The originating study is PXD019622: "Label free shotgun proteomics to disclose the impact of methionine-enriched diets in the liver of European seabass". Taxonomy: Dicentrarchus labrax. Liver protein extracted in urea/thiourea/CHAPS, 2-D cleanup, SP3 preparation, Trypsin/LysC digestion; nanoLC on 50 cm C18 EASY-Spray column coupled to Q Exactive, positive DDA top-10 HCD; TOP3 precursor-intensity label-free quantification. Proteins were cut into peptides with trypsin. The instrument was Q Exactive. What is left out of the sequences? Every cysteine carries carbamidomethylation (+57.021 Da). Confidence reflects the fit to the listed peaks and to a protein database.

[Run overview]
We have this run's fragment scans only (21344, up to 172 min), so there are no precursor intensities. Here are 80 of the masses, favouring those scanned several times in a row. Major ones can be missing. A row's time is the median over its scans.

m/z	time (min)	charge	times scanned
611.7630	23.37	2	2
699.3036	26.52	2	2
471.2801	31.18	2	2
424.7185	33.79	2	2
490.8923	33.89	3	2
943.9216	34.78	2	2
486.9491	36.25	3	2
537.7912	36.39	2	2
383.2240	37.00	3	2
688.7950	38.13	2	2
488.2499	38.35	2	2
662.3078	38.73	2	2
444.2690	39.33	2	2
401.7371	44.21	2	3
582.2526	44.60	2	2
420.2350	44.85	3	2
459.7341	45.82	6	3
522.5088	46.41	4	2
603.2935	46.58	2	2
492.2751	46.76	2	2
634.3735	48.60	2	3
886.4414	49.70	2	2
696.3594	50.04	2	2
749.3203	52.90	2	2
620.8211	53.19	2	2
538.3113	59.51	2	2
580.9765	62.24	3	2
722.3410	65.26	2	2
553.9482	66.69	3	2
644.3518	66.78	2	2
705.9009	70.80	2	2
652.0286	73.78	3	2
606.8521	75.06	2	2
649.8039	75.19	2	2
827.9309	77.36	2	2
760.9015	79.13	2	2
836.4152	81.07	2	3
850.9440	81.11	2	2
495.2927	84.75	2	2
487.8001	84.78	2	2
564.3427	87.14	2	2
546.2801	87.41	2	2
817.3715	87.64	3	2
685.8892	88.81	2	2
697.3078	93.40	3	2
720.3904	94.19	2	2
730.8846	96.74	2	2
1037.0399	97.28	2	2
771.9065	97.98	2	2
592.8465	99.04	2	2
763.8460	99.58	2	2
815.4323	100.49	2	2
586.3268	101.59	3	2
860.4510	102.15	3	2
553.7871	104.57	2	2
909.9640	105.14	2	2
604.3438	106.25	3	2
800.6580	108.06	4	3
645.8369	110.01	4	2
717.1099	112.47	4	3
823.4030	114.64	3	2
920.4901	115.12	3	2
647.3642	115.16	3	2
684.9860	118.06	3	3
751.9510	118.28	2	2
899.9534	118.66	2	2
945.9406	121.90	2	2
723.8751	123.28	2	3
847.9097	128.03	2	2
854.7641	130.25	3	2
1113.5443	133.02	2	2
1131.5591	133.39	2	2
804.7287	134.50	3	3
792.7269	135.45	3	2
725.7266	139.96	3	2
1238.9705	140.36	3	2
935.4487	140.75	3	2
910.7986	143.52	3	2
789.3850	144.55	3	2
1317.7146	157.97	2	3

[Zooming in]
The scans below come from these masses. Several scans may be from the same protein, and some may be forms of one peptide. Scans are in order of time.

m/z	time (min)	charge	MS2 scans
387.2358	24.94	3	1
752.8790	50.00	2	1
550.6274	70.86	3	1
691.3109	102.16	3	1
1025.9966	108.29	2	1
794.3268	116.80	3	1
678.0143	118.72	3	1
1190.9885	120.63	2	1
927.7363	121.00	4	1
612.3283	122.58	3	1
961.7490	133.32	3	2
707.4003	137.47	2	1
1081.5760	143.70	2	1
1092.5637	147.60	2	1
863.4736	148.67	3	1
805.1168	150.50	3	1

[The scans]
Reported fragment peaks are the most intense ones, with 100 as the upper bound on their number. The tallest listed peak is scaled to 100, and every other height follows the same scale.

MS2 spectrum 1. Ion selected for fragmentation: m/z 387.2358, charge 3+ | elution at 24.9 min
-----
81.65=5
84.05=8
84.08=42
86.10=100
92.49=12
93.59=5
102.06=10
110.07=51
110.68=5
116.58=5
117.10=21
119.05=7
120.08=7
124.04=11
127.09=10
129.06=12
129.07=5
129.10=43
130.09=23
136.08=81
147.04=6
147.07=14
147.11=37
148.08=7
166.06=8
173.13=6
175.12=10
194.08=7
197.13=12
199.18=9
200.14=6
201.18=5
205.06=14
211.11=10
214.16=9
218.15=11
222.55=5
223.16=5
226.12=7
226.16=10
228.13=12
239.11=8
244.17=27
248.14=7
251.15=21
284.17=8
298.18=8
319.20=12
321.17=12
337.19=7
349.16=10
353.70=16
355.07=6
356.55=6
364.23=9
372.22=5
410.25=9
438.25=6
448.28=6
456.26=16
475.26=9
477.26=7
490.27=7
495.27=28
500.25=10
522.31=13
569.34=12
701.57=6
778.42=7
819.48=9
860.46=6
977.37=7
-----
Rank 1: VQILHIHTAK
Confidence in the match: 99%
What each peak is: y1 at 147.11, y2 at 218.15, y3 at 319.20, y4 at 456.26, y5 at 569.34, y6(2+) at 353.70, y7 at 819.48, y7(2+) at 410.25, b2 at 228.13, y1-18 at 129.10, y1-17 at 130.09, y4-18 at 438.25, y9-17(2+) at 522.31, b2-17 at 211.11, a2 at 200.14, int(ILH) at 364.23, immonium Q-17 at 84.05, immonium K-17 at 84.08, immonium L/I at 86.10, immonium H at 110.07

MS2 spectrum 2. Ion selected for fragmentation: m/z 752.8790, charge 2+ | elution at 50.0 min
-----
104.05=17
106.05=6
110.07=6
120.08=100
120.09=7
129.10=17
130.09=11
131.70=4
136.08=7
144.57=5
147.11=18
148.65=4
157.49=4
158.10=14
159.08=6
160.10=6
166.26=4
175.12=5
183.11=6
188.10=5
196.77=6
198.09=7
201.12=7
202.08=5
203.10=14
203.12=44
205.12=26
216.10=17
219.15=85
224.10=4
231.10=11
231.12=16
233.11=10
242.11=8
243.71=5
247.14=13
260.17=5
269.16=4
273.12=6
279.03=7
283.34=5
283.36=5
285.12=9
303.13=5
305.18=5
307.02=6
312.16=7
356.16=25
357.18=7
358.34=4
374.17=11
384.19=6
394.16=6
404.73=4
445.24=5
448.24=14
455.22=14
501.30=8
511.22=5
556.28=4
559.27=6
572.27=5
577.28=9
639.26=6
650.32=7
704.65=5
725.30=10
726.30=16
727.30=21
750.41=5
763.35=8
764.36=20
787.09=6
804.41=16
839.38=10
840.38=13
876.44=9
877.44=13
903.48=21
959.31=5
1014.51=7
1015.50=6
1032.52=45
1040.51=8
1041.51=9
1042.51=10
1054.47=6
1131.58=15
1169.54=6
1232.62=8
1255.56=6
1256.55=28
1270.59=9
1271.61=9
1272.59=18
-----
Rank 1: ASNTVEVNIETAEK
Confidence in the match: 99%
What each peak is: y1 at 147.11, y4 at 448.24, y5 at 577.28, y7 at 804.41, y8 at 903.48, y9 at 1032.52, y10 at 1131.58, b2 at 159.08, b3 at 273.12, b4 at 374.17, y1-18 at 129.10, y1-17 at 130.09, y5-18 at 559.27, y9-18 at 1014.51, y9-17 at 1015.50, b4-18 at 356.16, b5-18 at 455.22, int(SNT-18) at 285.12, int(SNT) at 303.13, int(NIE) at 357.18

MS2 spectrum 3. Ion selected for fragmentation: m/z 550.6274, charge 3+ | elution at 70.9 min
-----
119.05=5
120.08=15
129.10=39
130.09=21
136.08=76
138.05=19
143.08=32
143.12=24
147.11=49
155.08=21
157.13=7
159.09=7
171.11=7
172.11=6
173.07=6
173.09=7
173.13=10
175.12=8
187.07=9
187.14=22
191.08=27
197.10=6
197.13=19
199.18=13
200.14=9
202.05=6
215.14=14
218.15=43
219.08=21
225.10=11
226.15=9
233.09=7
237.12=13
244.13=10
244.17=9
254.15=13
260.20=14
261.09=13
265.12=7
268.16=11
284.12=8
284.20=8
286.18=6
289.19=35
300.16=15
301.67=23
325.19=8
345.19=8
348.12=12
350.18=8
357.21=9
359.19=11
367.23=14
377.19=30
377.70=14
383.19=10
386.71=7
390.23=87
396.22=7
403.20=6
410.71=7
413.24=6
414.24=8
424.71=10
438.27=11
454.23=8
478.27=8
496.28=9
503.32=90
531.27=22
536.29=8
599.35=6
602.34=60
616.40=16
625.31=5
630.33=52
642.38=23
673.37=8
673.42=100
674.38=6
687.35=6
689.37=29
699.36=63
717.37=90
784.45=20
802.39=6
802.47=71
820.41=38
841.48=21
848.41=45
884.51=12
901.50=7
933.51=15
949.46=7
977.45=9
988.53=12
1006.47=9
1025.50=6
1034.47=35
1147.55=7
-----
Rank 1: YGRPGVSMEGIITAAK
Confidence in the match: 99%
What each peak is: y1 at 147.11, y2 at 218.15, y3 at 289.19, y4 at 390.23, y5 at 503.32, y6 at 616.40, y7 at 673.42, y8 at 802.47, y9 at 933.51, y15(3+) at 496.28, b3 at 377.19, b5 at 531.27, b6 at 630.33, b7 at 717.37, b7(2+) at 359.19, b8 at 848.41, b8(2+) at 424.71, b9 at 977.45, b10 at 1034.47, b11 at 1147.55, y1-18 at 129.10, y1-17 at 130.09, y2-18 at 200.14, y8-18 at 784.45, b7-18 at 699.36, b7-18(2+) at 350.18, a6 at 602.34, a7 at 689.37, a8 at 820.41, a9 at 949.46, a10 at 1006.47, int(AA) at 143.08, int(GI-28) at 143.12, int(PG) at 155.08, int(GI) at 171.11, int(TA) at 173.09, int(EG) at 187.07, int(IT-28) at 187.14, int(SM-28) at 191.08, int(IT-18) at 197.13, int(IT) at 215.14, int(SM) at 219.08, int(ME-28) at 233.09, int(GVS) at 244.13, int(PGV) at 254.15, int(ME) at 261.09, int(ITA-18) at 268.16, int(GII) at 284.20, int(ITA) at 286.18, int(EGI) at 300.16, int(SME) at 348.12, int(ITAA) at 357.21, int(EGII) at 413.24, immonium Y at 136.08

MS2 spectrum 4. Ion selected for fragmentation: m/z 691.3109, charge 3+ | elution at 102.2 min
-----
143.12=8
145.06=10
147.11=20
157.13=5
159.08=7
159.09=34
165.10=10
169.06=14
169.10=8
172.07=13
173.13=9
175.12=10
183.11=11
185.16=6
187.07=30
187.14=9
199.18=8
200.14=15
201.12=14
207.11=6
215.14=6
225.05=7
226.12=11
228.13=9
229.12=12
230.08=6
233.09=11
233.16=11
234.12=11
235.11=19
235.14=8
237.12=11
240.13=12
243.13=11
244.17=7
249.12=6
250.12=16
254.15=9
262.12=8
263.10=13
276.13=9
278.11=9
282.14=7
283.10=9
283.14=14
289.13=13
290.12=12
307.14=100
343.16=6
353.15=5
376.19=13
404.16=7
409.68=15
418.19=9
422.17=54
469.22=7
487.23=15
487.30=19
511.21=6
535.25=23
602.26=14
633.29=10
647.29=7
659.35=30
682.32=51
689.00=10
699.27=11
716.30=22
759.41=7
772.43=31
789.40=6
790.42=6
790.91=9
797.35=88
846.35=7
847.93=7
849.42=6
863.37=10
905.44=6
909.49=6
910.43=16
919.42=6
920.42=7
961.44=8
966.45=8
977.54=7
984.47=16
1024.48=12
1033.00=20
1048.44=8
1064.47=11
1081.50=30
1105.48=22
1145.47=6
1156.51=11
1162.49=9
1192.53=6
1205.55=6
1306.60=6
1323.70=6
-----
Rank 1: GDKWDNFQGNIDFIDCK
Confidence in the match: 99%
What each peak is: y1 at 147.11, y2 at 307.14, y3 at 422.17, y4 at 535.25, y5 at 682.32, y6 at 797.35, y7 at 910.43, y8 at 1024.48, y9 at 1081.50, b4 at 487.23, b5 at 602.26, b6 at 716.30, b7 at 863.37, b9 at 1048.44, b10 at 1162.49, y2-18 at 289.13, y2-17 at 290.12, y3-18 at 404.16, y9-17 at 1064.47, y10-17 at 1192.53, b3-18 at 283.14, b4-18 at 469.22, b6-17 at 699.27, b7-17 at 846.35, b10-17 at 1145.47, a2 at 145.06, int(GN) at 172.07, int(NI-28) at 200.14, int(ID-28) at 201.12, int(NI) at 228.13, int(ID) at 229.12, int(DN) at 230.08, int(NF-28) at 234.12, int(DF-28) at 235.11, int(NF) at 262.12, int(DF) at 263.10, int(FQ) at 276.13, int(NID) at 343.16, int(IDF) at 376.19, immonium W at 159.09

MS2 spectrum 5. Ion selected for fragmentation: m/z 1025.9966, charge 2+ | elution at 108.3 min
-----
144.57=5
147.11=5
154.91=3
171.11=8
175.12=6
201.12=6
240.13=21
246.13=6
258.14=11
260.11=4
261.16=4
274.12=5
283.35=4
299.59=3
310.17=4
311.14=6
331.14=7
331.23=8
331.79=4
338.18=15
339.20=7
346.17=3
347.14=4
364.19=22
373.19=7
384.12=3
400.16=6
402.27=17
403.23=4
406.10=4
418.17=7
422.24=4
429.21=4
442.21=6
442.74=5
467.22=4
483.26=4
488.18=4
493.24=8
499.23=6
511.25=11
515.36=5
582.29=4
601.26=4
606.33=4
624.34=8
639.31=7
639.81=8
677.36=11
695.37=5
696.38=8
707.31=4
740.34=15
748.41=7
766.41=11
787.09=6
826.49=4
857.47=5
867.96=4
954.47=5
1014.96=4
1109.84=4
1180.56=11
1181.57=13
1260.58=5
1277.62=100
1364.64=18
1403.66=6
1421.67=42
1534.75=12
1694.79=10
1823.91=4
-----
Rank 1: VASVCLGSPPETISWEYR
Confidence in the match: 99%
What each peak is: y1 at 175.12, y2 at 338.18, y3 at 467.22, y5 at 740.34, y7 at 954.47, y9 at 1180.56, y10 at 1277.62, y10(2+) at 639.31, y11 at 1364.64, y12 at 1421.67, y13 at 1534.75, y14 at 1694.79, b2 at 171.11, b3 at 258.14, y10-17 at 1260.58, y12-18 at 1403.66, b3-18 at 240.13, b4-18 at 339.20, b5-18 at 499.23, int(IS) at 201.12, int(CL-28) at 246.13, int(VC) at 260.11, int(CL) at 274.12, int(CLG) at 331.14, int(SVC) at 347.14, int(VCL) at 373.19, int(ASVC) at 418.17, y10(2+) M+1 at 639.81, y9 M+1 at 1181.57

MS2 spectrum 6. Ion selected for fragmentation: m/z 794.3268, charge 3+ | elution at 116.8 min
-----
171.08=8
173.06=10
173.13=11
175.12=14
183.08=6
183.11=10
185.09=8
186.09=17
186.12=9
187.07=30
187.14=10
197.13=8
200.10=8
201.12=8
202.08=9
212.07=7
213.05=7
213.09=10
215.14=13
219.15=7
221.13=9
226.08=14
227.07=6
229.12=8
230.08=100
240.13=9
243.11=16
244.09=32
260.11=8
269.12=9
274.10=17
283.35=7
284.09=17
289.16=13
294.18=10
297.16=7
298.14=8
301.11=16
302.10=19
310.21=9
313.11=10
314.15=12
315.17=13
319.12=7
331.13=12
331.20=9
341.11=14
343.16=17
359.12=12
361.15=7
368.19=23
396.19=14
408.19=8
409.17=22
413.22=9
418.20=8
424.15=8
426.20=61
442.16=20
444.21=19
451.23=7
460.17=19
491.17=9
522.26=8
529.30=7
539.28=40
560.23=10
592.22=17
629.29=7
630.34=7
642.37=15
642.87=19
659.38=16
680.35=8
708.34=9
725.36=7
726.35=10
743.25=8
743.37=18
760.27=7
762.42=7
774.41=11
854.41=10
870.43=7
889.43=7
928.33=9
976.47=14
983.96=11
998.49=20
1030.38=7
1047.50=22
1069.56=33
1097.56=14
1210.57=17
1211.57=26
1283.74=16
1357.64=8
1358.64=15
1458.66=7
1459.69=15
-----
Rank 1: DNLTLWTSENQGDEGETGDGEN
Confidence in the match: 90%
What each peak is: y3 at 319.12, y5 at 491.17, y6 at 592.22, b2 at 230.08, b3 at 343.16, b4 at 444.21, b6 at 743.37, y2-18 at 244.09, y3-18 at 301.11, y3-17 at 302.10, y8-18 at 760.27, b2-18 at 212.07, b2-17 at 213.05, b4-18 at 426.20, b5-18 at 539.28, b6-18 at 725.36, b6-17 at 726.35, a2 at 202.08, a3 at 315.17, int(TGD) at 274.10, int(SEN-18) at 313.11, int(SEN) at 331.13, int(GDEG) at 359.12
Looks chimeric with: AGANVMQTFTFYASDDKLENR, 3+, precursor 793.37. Ions: y1 at 175.12, b3 at 200.10, y2 at 289.16, b4 at 314.15, b5 at 413.22, y3 at 418.20, y5 at 659.38, y6 at 774.41, y7 at 889.43, y8 at 976.47, y9 at 1047.50, y10 at 1210.57, y11 at 1357.64

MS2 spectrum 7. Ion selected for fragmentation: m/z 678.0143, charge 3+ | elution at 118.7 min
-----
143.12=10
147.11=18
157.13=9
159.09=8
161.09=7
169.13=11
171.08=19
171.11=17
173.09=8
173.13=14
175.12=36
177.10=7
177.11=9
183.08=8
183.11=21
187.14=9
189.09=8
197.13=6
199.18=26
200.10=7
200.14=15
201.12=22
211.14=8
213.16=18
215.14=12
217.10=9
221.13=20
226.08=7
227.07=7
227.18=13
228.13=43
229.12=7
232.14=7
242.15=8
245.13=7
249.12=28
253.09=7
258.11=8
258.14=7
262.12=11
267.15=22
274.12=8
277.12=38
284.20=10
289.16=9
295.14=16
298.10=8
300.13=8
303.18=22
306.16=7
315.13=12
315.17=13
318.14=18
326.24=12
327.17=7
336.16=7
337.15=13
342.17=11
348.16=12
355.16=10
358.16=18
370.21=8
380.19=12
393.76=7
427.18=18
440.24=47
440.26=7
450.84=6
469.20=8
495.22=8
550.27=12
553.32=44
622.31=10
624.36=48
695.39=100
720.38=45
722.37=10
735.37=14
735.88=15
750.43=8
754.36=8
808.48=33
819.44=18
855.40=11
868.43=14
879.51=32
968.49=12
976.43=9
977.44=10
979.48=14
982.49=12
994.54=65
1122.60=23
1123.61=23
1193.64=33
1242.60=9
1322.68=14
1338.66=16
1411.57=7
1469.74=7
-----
Rank 1: GGLSTFFEAQDALAAIHQR
Confidence in the match: 99%
What each peak is: y1 at 175.12, y2 at 303.18, y3 at 440.24, y4 at 553.32, y5 at 624.36, y6 at 695.39, y7 at 808.48, y8 at 879.51, y8(2+) at 440.26, y9 at 994.54, y10 at 1122.60, y11 at 1193.64, y12 at 1322.68, y13 at 1469.74, y13(2+) at 735.37, b3 at 228.13, b4 at 315.17, a3 at 200.14, int(GLS) at 258.14, int(AQD) at 315.13, int(STF-18) at 318.14, int(STF) at 336.16, int(FEA) at 348.16, int(FFEA) at 495.22, y13(2+) M+1 at 735.88, y10 M+1 at 1123.61

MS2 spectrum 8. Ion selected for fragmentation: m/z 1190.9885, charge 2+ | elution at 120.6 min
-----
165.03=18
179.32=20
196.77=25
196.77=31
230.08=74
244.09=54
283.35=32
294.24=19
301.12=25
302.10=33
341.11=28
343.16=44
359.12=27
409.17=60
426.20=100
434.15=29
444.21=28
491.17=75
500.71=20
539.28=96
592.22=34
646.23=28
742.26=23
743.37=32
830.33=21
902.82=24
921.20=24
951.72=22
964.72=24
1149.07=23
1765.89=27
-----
Same neutral mass as scan 6, at another charge, but 4 min later. Shared peaks include scan 6's b2, b3, b4, b6, y5 and y6.
Rank 1: DNLTLWTSENQGDEGETGDGEN
Confidence in the match: 90%
What each peak is: y4 at 434.15, y5 at 491.17, y6 at 592.22, b2 at 230.08, b3 at 343.16, b4 at 444.21, b6 at 743.37, y2-18 at 244.09, y3-18 at 301.12, y3-17 at 302.10, b4-18 at 426.20, b5-18 at 539.28, int(GDEG) at 359.12

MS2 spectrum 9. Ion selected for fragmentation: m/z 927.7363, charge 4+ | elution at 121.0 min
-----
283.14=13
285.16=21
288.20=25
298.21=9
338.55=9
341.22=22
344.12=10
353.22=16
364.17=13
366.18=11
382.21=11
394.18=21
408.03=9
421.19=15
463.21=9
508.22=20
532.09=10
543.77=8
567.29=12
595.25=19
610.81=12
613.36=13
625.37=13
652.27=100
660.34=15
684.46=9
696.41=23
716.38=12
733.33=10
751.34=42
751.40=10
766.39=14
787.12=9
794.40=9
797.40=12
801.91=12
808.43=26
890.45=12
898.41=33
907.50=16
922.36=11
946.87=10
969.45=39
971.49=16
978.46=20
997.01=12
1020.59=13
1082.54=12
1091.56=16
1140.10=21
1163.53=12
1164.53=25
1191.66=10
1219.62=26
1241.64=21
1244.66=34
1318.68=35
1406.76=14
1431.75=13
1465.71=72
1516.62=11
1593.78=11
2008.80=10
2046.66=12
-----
Rank 1: FTYPTRPDIQVLNGLNVSVKPGQTLAFVGSSGCGK
Confidence in the match: 99%
What each peak is: y3 at 364.17, y4 at 421.19, y5 at 508.22, y6 at 595.25, y7 at 652.27, y8 at 751.34, y9 at 898.41, y10 at 969.45, y11 at 1082.54, y15 at 1465.71, y16 at 1593.78, y16(2+) at 797.40, y18(2+) at 890.45, y20(2+) at 997.01, b6 at 766.39, b8 at 978.46, b9 at 1091.56, b10 at 1219.62, b11 at 1318.68, b12 at 1431.75, b12(2+) at 716.38, b14(2+) at 801.91, y8-18 at 733.33, b3-18 at 394.18, int(PGQ) at 283.14, int(LNG) at 285.16, int(IQV) at 341.22, int(PTRPD) at 567.29

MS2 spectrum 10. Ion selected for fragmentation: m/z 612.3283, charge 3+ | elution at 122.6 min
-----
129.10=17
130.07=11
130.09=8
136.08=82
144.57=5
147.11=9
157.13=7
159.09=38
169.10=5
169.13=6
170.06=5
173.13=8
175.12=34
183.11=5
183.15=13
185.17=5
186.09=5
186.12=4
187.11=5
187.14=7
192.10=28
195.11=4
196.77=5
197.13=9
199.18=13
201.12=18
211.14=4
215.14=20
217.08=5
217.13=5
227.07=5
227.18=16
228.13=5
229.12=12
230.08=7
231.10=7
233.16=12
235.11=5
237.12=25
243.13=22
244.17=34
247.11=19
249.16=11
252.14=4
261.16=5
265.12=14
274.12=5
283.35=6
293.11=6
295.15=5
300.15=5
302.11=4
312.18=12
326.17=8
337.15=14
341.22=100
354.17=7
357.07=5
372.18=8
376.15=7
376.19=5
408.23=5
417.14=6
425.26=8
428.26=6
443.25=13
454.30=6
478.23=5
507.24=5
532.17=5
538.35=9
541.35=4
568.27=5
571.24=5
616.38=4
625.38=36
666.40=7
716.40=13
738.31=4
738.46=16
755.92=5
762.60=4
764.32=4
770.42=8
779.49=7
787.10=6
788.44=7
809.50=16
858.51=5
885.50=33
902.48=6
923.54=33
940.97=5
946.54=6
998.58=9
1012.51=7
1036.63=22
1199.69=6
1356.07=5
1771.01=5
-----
Rank 1: YTELEYINALSLLHR
Confidence in the match: 99%
What each peak is: y1 at 175.12, y2 at 312.18, y3 at 425.26, y4 at 538.35, y5 at 625.38, y6 at 738.46, y7 at 809.50, y8 at 923.54, y9 at 1036.63, y10 at 1199.69, b2 at 265.12, b4 at 507.24, y2-17 at 295.15, y3-17 at 408.23, b2-18 at 247.11, b3-18 at 376.15, a2 at 237.12, int(ELE-18) at 354.17, int(ELE) at 372.18, immonium Y at 136.08

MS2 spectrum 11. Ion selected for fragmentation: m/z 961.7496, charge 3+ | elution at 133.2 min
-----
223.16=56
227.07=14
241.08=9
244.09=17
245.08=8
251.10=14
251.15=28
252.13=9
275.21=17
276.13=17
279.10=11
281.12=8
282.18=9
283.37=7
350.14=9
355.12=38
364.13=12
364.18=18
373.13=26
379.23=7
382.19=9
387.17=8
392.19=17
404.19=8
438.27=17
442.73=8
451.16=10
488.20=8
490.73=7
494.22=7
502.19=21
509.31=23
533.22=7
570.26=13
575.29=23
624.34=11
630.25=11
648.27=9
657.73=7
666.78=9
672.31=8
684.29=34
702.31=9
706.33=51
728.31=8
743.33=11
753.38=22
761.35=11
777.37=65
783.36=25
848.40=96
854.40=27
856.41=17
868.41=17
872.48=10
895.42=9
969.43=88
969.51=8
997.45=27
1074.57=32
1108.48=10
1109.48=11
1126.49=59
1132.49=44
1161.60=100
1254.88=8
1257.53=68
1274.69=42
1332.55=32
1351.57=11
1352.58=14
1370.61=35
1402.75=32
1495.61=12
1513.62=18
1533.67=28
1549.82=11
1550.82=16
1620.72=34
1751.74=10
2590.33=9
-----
Rank 1: HIMGMNVADYMSYLMEEDEDAYKK
Confidence in the match: 99%
What each peak is: y2 at 275.21, y3 at 438.27, y4 at 509.31, y5 at 624.34, y6 at 753.38, y7 at 868.41, y8 at 997.45, y9 at 1126.49, y10 at 1257.53, y11 at 1370.61, y12 at 1533.67, y13 at 1620.72, y14 at 1751.74, b2 at 251.15, b3 at 382.19, b5 at 570.26, b6 at 684.29, b7 at 783.36, b7(2+) at 392.19, b8 at 854.40, b9 at 969.43, b10 at 1132.49, b13 at 1513.62, y9-18 at 1108.48, b3-18 at 364.18, b12-18 at 1332.55, b12-18(2+) at 666.78, b13-18 at 1495.61, a2 at 223.16, int(SY) at 251.10, int(DY) at 279.10, int(ADY) at 350.14, y9-18 M+1 at 1109.48
Looks chimeric with: EDQFQLSLLAAMGNTQR, 2+, precursor 961.48. Ions: b2 at 245.08, b3 at 373.13, y5 at 575.29, y6 at 706.33, b6 at 761.35, y7 at 777.37, y8 at 848.40, y10 at 1074.57, y11 at 1161.60, y12 at 1274.69, y13 at 1402.75, y14 at 1549.82

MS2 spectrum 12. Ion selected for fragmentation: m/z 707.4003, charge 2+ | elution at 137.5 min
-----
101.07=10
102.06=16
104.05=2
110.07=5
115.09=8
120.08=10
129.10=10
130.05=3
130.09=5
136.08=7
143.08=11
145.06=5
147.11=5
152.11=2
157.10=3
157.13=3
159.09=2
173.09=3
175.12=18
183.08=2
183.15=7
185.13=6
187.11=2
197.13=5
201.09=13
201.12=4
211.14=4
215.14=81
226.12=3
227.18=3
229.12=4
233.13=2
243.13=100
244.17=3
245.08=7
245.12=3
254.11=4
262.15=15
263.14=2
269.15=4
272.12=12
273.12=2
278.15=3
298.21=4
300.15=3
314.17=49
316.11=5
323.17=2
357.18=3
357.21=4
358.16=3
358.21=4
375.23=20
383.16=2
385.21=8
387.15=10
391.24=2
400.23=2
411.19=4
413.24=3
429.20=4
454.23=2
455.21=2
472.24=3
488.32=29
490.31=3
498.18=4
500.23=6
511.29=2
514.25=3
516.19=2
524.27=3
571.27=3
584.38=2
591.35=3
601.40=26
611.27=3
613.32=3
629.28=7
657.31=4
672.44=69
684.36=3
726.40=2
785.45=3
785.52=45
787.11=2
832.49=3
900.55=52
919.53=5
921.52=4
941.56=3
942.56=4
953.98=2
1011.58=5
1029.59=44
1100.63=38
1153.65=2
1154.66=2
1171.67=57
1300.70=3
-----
Rank 1: LEAAEDIALLLSR
Confidence in the match: 99%
What each peak is: y1 at 175.12, y2 at 262.15, y3 at 375.23, y4 at 488.32, y5 at 601.40, y6 at 672.44, y7 at 785.52, y8 at 900.55, y9 at 1029.59, y10 at 1100.63, y11 at 1171.67, y12 at 1300.70, b2 at 243.13, b3 at 314.17, b4 at 385.21, b5 at 514.25, b6 at 629.28, y2-17 at 245.12, y3-17 at 358.21, y5-17 at 584.38, y9-18 at 1011.58, y11-18 at 1153.65, b6-18 at 611.27, a2 at 215.14, a4 at 357.21, int(AA-28) at 115.09, int(AA) at 143.08, int(IA-28) at 157.13, int(EA-28) at 173.09, int(EA-18) at 183.08, int(IA) at 185.13, int(EA) at 201.09, int(LS) at 201.12, int(LL) at 227.18, int(DI) at 229.12, int(ED) at 245.08, int(EAA-18) at 254.11, int(EAA) at 272.12, int(IAL) at 298.21, int(DIA) at 300.15, int(AED) at 316.11, int(EDI) at 358.16, int(AAED) at 387.15, int(DIAL) at 413.24, int(AEDI) at 429.20, immonium E at 102.06, y11-18 M+1 at 1154.66
Looks chimeric with: SGQPITTEDLGVSGALTVLMK, 3+, precursor 706.38. Ions: b2 at 145.06, y1 at 147.11, b3 at 273.12, y2 at 278.15, y3 at 391.24, y4 at 490.31, y5 at 591.35, y8 at 832.49, y9 at 919.53

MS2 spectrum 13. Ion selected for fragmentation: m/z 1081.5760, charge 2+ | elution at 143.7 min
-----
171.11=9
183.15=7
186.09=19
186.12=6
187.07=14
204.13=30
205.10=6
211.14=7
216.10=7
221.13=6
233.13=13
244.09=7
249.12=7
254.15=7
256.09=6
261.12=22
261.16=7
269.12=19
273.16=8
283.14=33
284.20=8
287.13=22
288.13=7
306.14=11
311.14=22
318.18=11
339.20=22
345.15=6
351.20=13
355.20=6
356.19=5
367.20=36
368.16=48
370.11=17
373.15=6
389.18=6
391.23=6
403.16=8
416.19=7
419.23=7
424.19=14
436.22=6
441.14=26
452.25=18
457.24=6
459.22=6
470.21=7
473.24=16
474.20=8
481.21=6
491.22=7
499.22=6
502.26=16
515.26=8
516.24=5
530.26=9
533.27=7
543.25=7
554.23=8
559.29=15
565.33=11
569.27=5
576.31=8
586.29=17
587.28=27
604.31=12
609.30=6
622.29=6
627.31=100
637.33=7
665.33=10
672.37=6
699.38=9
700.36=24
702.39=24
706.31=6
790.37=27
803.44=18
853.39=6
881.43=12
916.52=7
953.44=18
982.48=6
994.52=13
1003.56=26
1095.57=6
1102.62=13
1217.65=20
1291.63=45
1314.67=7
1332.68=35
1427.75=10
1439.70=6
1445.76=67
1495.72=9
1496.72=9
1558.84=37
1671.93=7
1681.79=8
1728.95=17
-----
Rank 1: ANTFGLILDDVSLTHLTFGK
Confidence in the match: 99%
What each peak is: y2 at 204.13, y3 at 351.20, y4 at 452.25, y5 at 565.33, y6 at 702.39, y7 at 803.44, y8 at 916.52, y9 at 1003.56, y10 at 1102.62, y11 at 1217.65, y12 at 1332.68, y13 at 1445.76, y14 at 1558.84, y15 at 1671.93, y16 at 1728.95, b2 at 186.09, b3 at 287.13, b5 at 491.22, b6 at 604.31, y2-18 at 186.12, y12-18 at 1314.67, y13-18 at 1427.75, b3-18 at 269.12, b4-18 at 416.19, b5-17 at 474.20, b6-18 at 586.29, b6-17 at 587.28, b7-18 at 699.38, b7-17 at 700.36, a6 at 576.31, int(GLI) at 284.20, int(TFG-18) at 288.13, int(TFG) at 306.14, int(FGL) at 318.18, int(TFGL) at 419.23

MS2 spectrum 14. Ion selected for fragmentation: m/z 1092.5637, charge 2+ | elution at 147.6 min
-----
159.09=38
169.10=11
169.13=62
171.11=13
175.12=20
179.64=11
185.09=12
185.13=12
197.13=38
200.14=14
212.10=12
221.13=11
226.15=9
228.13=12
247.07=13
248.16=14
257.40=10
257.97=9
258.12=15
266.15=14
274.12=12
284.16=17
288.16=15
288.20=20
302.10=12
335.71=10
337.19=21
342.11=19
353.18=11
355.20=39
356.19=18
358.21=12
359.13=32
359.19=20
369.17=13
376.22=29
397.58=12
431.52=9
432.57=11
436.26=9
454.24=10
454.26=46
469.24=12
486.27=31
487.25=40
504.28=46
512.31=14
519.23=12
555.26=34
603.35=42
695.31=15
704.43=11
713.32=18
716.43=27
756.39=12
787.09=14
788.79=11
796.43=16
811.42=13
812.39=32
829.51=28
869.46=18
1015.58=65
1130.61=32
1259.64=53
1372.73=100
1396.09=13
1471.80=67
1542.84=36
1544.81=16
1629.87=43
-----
Rank 1: WGDPVSAVLEDGELLVQQTK
Confidence in the match: 99%
What each peak is: y2 at 248.16, y3 at 376.22, y4 at 504.28, y5 at 603.35, y6 at 716.43, y7 at 829.51, y9 at 1015.58, y10 at 1130.61, y11 at 1259.64, y12 at 1372.73, y13 at 1471.80, y14 at 1542.84, y15 at 1629.87, b3 at 359.13, b5 at 555.26, b7 at 713.32, b8 at 812.39, y3-18 at 358.21, y3-17 at 359.19, y4-18 at 486.27, y4-17 at 487.25, b7-18 at 695.31, int(PV-28) at 169.13, int(AV) at 171.11, int(PV) at 197.13, int(VQ-28) at 200.14, int(VQ) at 228.13, int(PVS-18) at 266.15, int(PVS) at 284.16, int(EDG) at 302.10, int(PVSA) at 355.20, int(VQQ) at 356.19, int(GDPV) at 369.17, int(PVSAV) at 454.26, immonium W at 159.09

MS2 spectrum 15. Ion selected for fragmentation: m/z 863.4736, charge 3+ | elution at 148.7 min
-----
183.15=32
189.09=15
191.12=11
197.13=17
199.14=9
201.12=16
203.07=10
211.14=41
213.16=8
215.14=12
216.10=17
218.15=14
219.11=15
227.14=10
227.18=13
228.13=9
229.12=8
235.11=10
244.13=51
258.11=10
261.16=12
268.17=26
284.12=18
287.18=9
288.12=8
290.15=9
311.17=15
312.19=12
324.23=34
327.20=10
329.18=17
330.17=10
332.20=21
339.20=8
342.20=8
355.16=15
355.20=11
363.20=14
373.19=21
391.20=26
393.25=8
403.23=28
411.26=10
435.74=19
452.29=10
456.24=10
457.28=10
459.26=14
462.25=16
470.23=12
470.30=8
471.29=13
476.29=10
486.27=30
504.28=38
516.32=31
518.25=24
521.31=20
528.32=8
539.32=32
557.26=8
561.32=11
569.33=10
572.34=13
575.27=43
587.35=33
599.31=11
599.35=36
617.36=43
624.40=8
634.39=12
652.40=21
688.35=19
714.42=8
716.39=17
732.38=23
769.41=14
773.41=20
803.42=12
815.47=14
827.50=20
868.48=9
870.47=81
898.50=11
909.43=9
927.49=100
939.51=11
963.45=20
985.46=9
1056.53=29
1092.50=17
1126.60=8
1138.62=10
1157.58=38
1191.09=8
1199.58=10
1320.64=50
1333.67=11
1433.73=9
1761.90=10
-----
Rank 1: TAAFLLPILSQIYTEGPGEALNAAK
Confidence in the match: 99%
What each peak is: y2 at 218.15, y4 at 403.23, y5 at 516.32, y6 at 587.35, y7 at 716.39, y8 at 773.41, y9 at 870.47, y9(2+) at 435.74, y10 at 927.49, y11 at 1056.53, y12 at 1157.58, y13 at 1320.64, y14 at 1433.73, y17 at 1761.90, b3 at 244.13, b4 at 391.20, b5 at 504.28, b6 at 617.36, b7 at 714.42, b8 at 827.50, y2-17 at 201.12, b4-18 at 373.19, b5-18 at 486.27, b6-18 at 599.35, a4 at 363.20, a5 at 476.29, int(LP-28) at 183.15, int(AF-28) at 191.12, int(LP) at 211.14, int(SQ) at 216.10, int(AF) at 219.11, int(LL) at 227.18, int(LN) at 228.13, int(GEA) at 258.11, int(FL) at 261.16, int(EGP) at 284.12, int(TEG) at 288.12, int(AAF) at 290.15, int(LSQ-18) at 311.17, int(LLP) at 324.23, int(LSQ) at 329.18, int(AFL) at 332.20, int(PGEA) at 355.16, int(PILS) at 411.26, int(FLLP) at 471.29, int(PILSQ) at 539.32, int(PILSQI) at 652.40

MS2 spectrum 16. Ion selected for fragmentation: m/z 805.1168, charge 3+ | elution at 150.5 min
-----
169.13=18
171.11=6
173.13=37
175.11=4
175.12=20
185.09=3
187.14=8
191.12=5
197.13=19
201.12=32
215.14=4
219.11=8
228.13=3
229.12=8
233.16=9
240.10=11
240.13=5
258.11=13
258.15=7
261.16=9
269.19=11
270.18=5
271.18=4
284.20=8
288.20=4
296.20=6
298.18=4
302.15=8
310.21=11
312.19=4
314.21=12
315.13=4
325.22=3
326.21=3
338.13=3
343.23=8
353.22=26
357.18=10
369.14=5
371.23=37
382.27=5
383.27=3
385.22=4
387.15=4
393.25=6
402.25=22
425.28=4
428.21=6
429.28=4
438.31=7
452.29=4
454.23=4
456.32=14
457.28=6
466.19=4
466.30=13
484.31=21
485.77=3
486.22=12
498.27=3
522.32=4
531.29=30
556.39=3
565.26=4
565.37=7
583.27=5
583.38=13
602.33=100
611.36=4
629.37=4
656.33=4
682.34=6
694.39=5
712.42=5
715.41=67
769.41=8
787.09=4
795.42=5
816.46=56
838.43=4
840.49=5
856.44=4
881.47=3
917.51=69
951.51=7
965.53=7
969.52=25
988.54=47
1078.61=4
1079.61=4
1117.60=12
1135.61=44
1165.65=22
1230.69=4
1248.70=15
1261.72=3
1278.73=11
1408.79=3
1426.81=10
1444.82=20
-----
Rank 1: SLIGIVEQEPVLFATTIAENIR
Confidence in the match: 99%
What each peak is: y1 at 175.12, y2 at 288.20, y3 at 402.25, y4 at 531.29, y5 at 602.33, y6 at 715.41, y7 at 816.46, y8 at 917.51, y9 at 988.54, y10 at 1135.61, y11 at 1248.70, y13 at 1444.82, b2 at 201.12, b3 at 314.21, b4 at 371.23, b5 at 484.31, b6 at 583.38, b7 at 712.42, b8 at 840.49, b9 at 969.52, b11 at 1165.65, b12 at 1278.73, y2-17 at 271.18, y3-17 at 385.22, y9-18(2+) at 485.77, y10-18 at 1117.60, y11-18 at 1230.69, y13-18 at 1426.81, b3-18 at 296.20, b4-18 at 353.22, b5-18 at 466.30, b6-18 at 565.37, b9-18 at 951.51, a2 at 173.13, a4 at 343.23, a5 at 456.32, int(PV-28) at 169.13, int(IG) at 171.11, int(TI-28) at 187.14, int(FA-28) at 191.12, int(PV) at 197.13, int(TI) at 215.14, int(FA) at 219.11, int(NI) at 228.13, int(VE) at 229.12, int(LF-28) at 233.16, int(EQ-18) at 240.10, int(EQ) at 258.11, int(LF) at 261.16, int(GIV) at 270.18, int(LIG) at 284.20, int(PVL) at 310.21, int(AEN) at 315.13, int(VEQ) at 357.18, int(EQE-18) at 369.14, int(IGIV) at 383.27, int(EQE) at 387.15, int(IAEN) at 428.21, int(QEPV) at 454.23, int(PVLF) at 457.28, int(VEQE) at 486.22, int(PVLFAT) at 629.37

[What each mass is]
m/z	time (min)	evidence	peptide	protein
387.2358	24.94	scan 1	VQILHIHTAK	Vesicle-fusing ATPase (A0A8C4I641)
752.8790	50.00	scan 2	ASNTVEVNIETAEK	Vesicle-fusing ATPase (A0A8C4I641)
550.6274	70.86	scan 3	YGRPGVSMEGIITAAK	Bile salt export pump (A0A8C4HBF1)
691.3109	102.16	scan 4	GDKWDNFQGNIDFIDCK	Bile salt export pump (A0A8C4HBF1)
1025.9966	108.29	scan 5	VASVCLGSPPETISWEYR	Bleomycin hydrolase (A0A8C4E6G3)
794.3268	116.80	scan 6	DNLTLWTSENQGDEGETGDGEN	ywhaba
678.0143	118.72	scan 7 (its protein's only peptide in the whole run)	GGLSTFFEAQDALAAIHQR	exoc2 (rests on one peptide)
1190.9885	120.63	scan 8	DNLTLWTSENQGDEGETGDGEN	ywhaba
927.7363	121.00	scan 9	FTYPTRPDIQVLNGLNVSVKPGQTLAFVGSSGCGK	Bile salt export pump (A0A8C4HBF1)
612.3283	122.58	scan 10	YTELEYINALSLLHR	exoc4
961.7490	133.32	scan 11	HIMGMNVADYMSYLMEEDEDAYKK	rpl5a
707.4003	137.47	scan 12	LEAAEDIALLLSR	Prohibitin (A0A8P4G4F4)
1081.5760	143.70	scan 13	ANTFGLILDDVSLTHLTFGK	Prohibitin (A0A8P4G4F4)
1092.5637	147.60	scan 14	WGDPVSAVLEDGELLVQQTK	Vesicle-fusing ATPase (A0A8C4I641)
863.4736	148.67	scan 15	TAAFLLPILSQIYTEGPGEALNAAK	a variant or close relative of ddx3xa
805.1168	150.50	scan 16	SLIGIVEQEPVLFATTIAENIR	Bile salt export pump (A0A8C4HBF1)

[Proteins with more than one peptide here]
- Scans 1, 2 and 14: 3 peptides of Vesicle-fusing ATPase (A0A8C4I641). These scans cover residues 403-412, 458-471 and 509-528 of its 856 residues.
- Scans 3, 4, 9 and 16: 4 peptides of Bile salt export pump (LOC127378842, A0A8C4HBF1). These scans cover residues 529-566 and 1111-1162 of its 1364 residues.
- Scans 12 and 13: 2 peptides of Prohibitin (A0A8P4G4F4). These scans cover residues 157-176 and 240-252 of its 271 residues.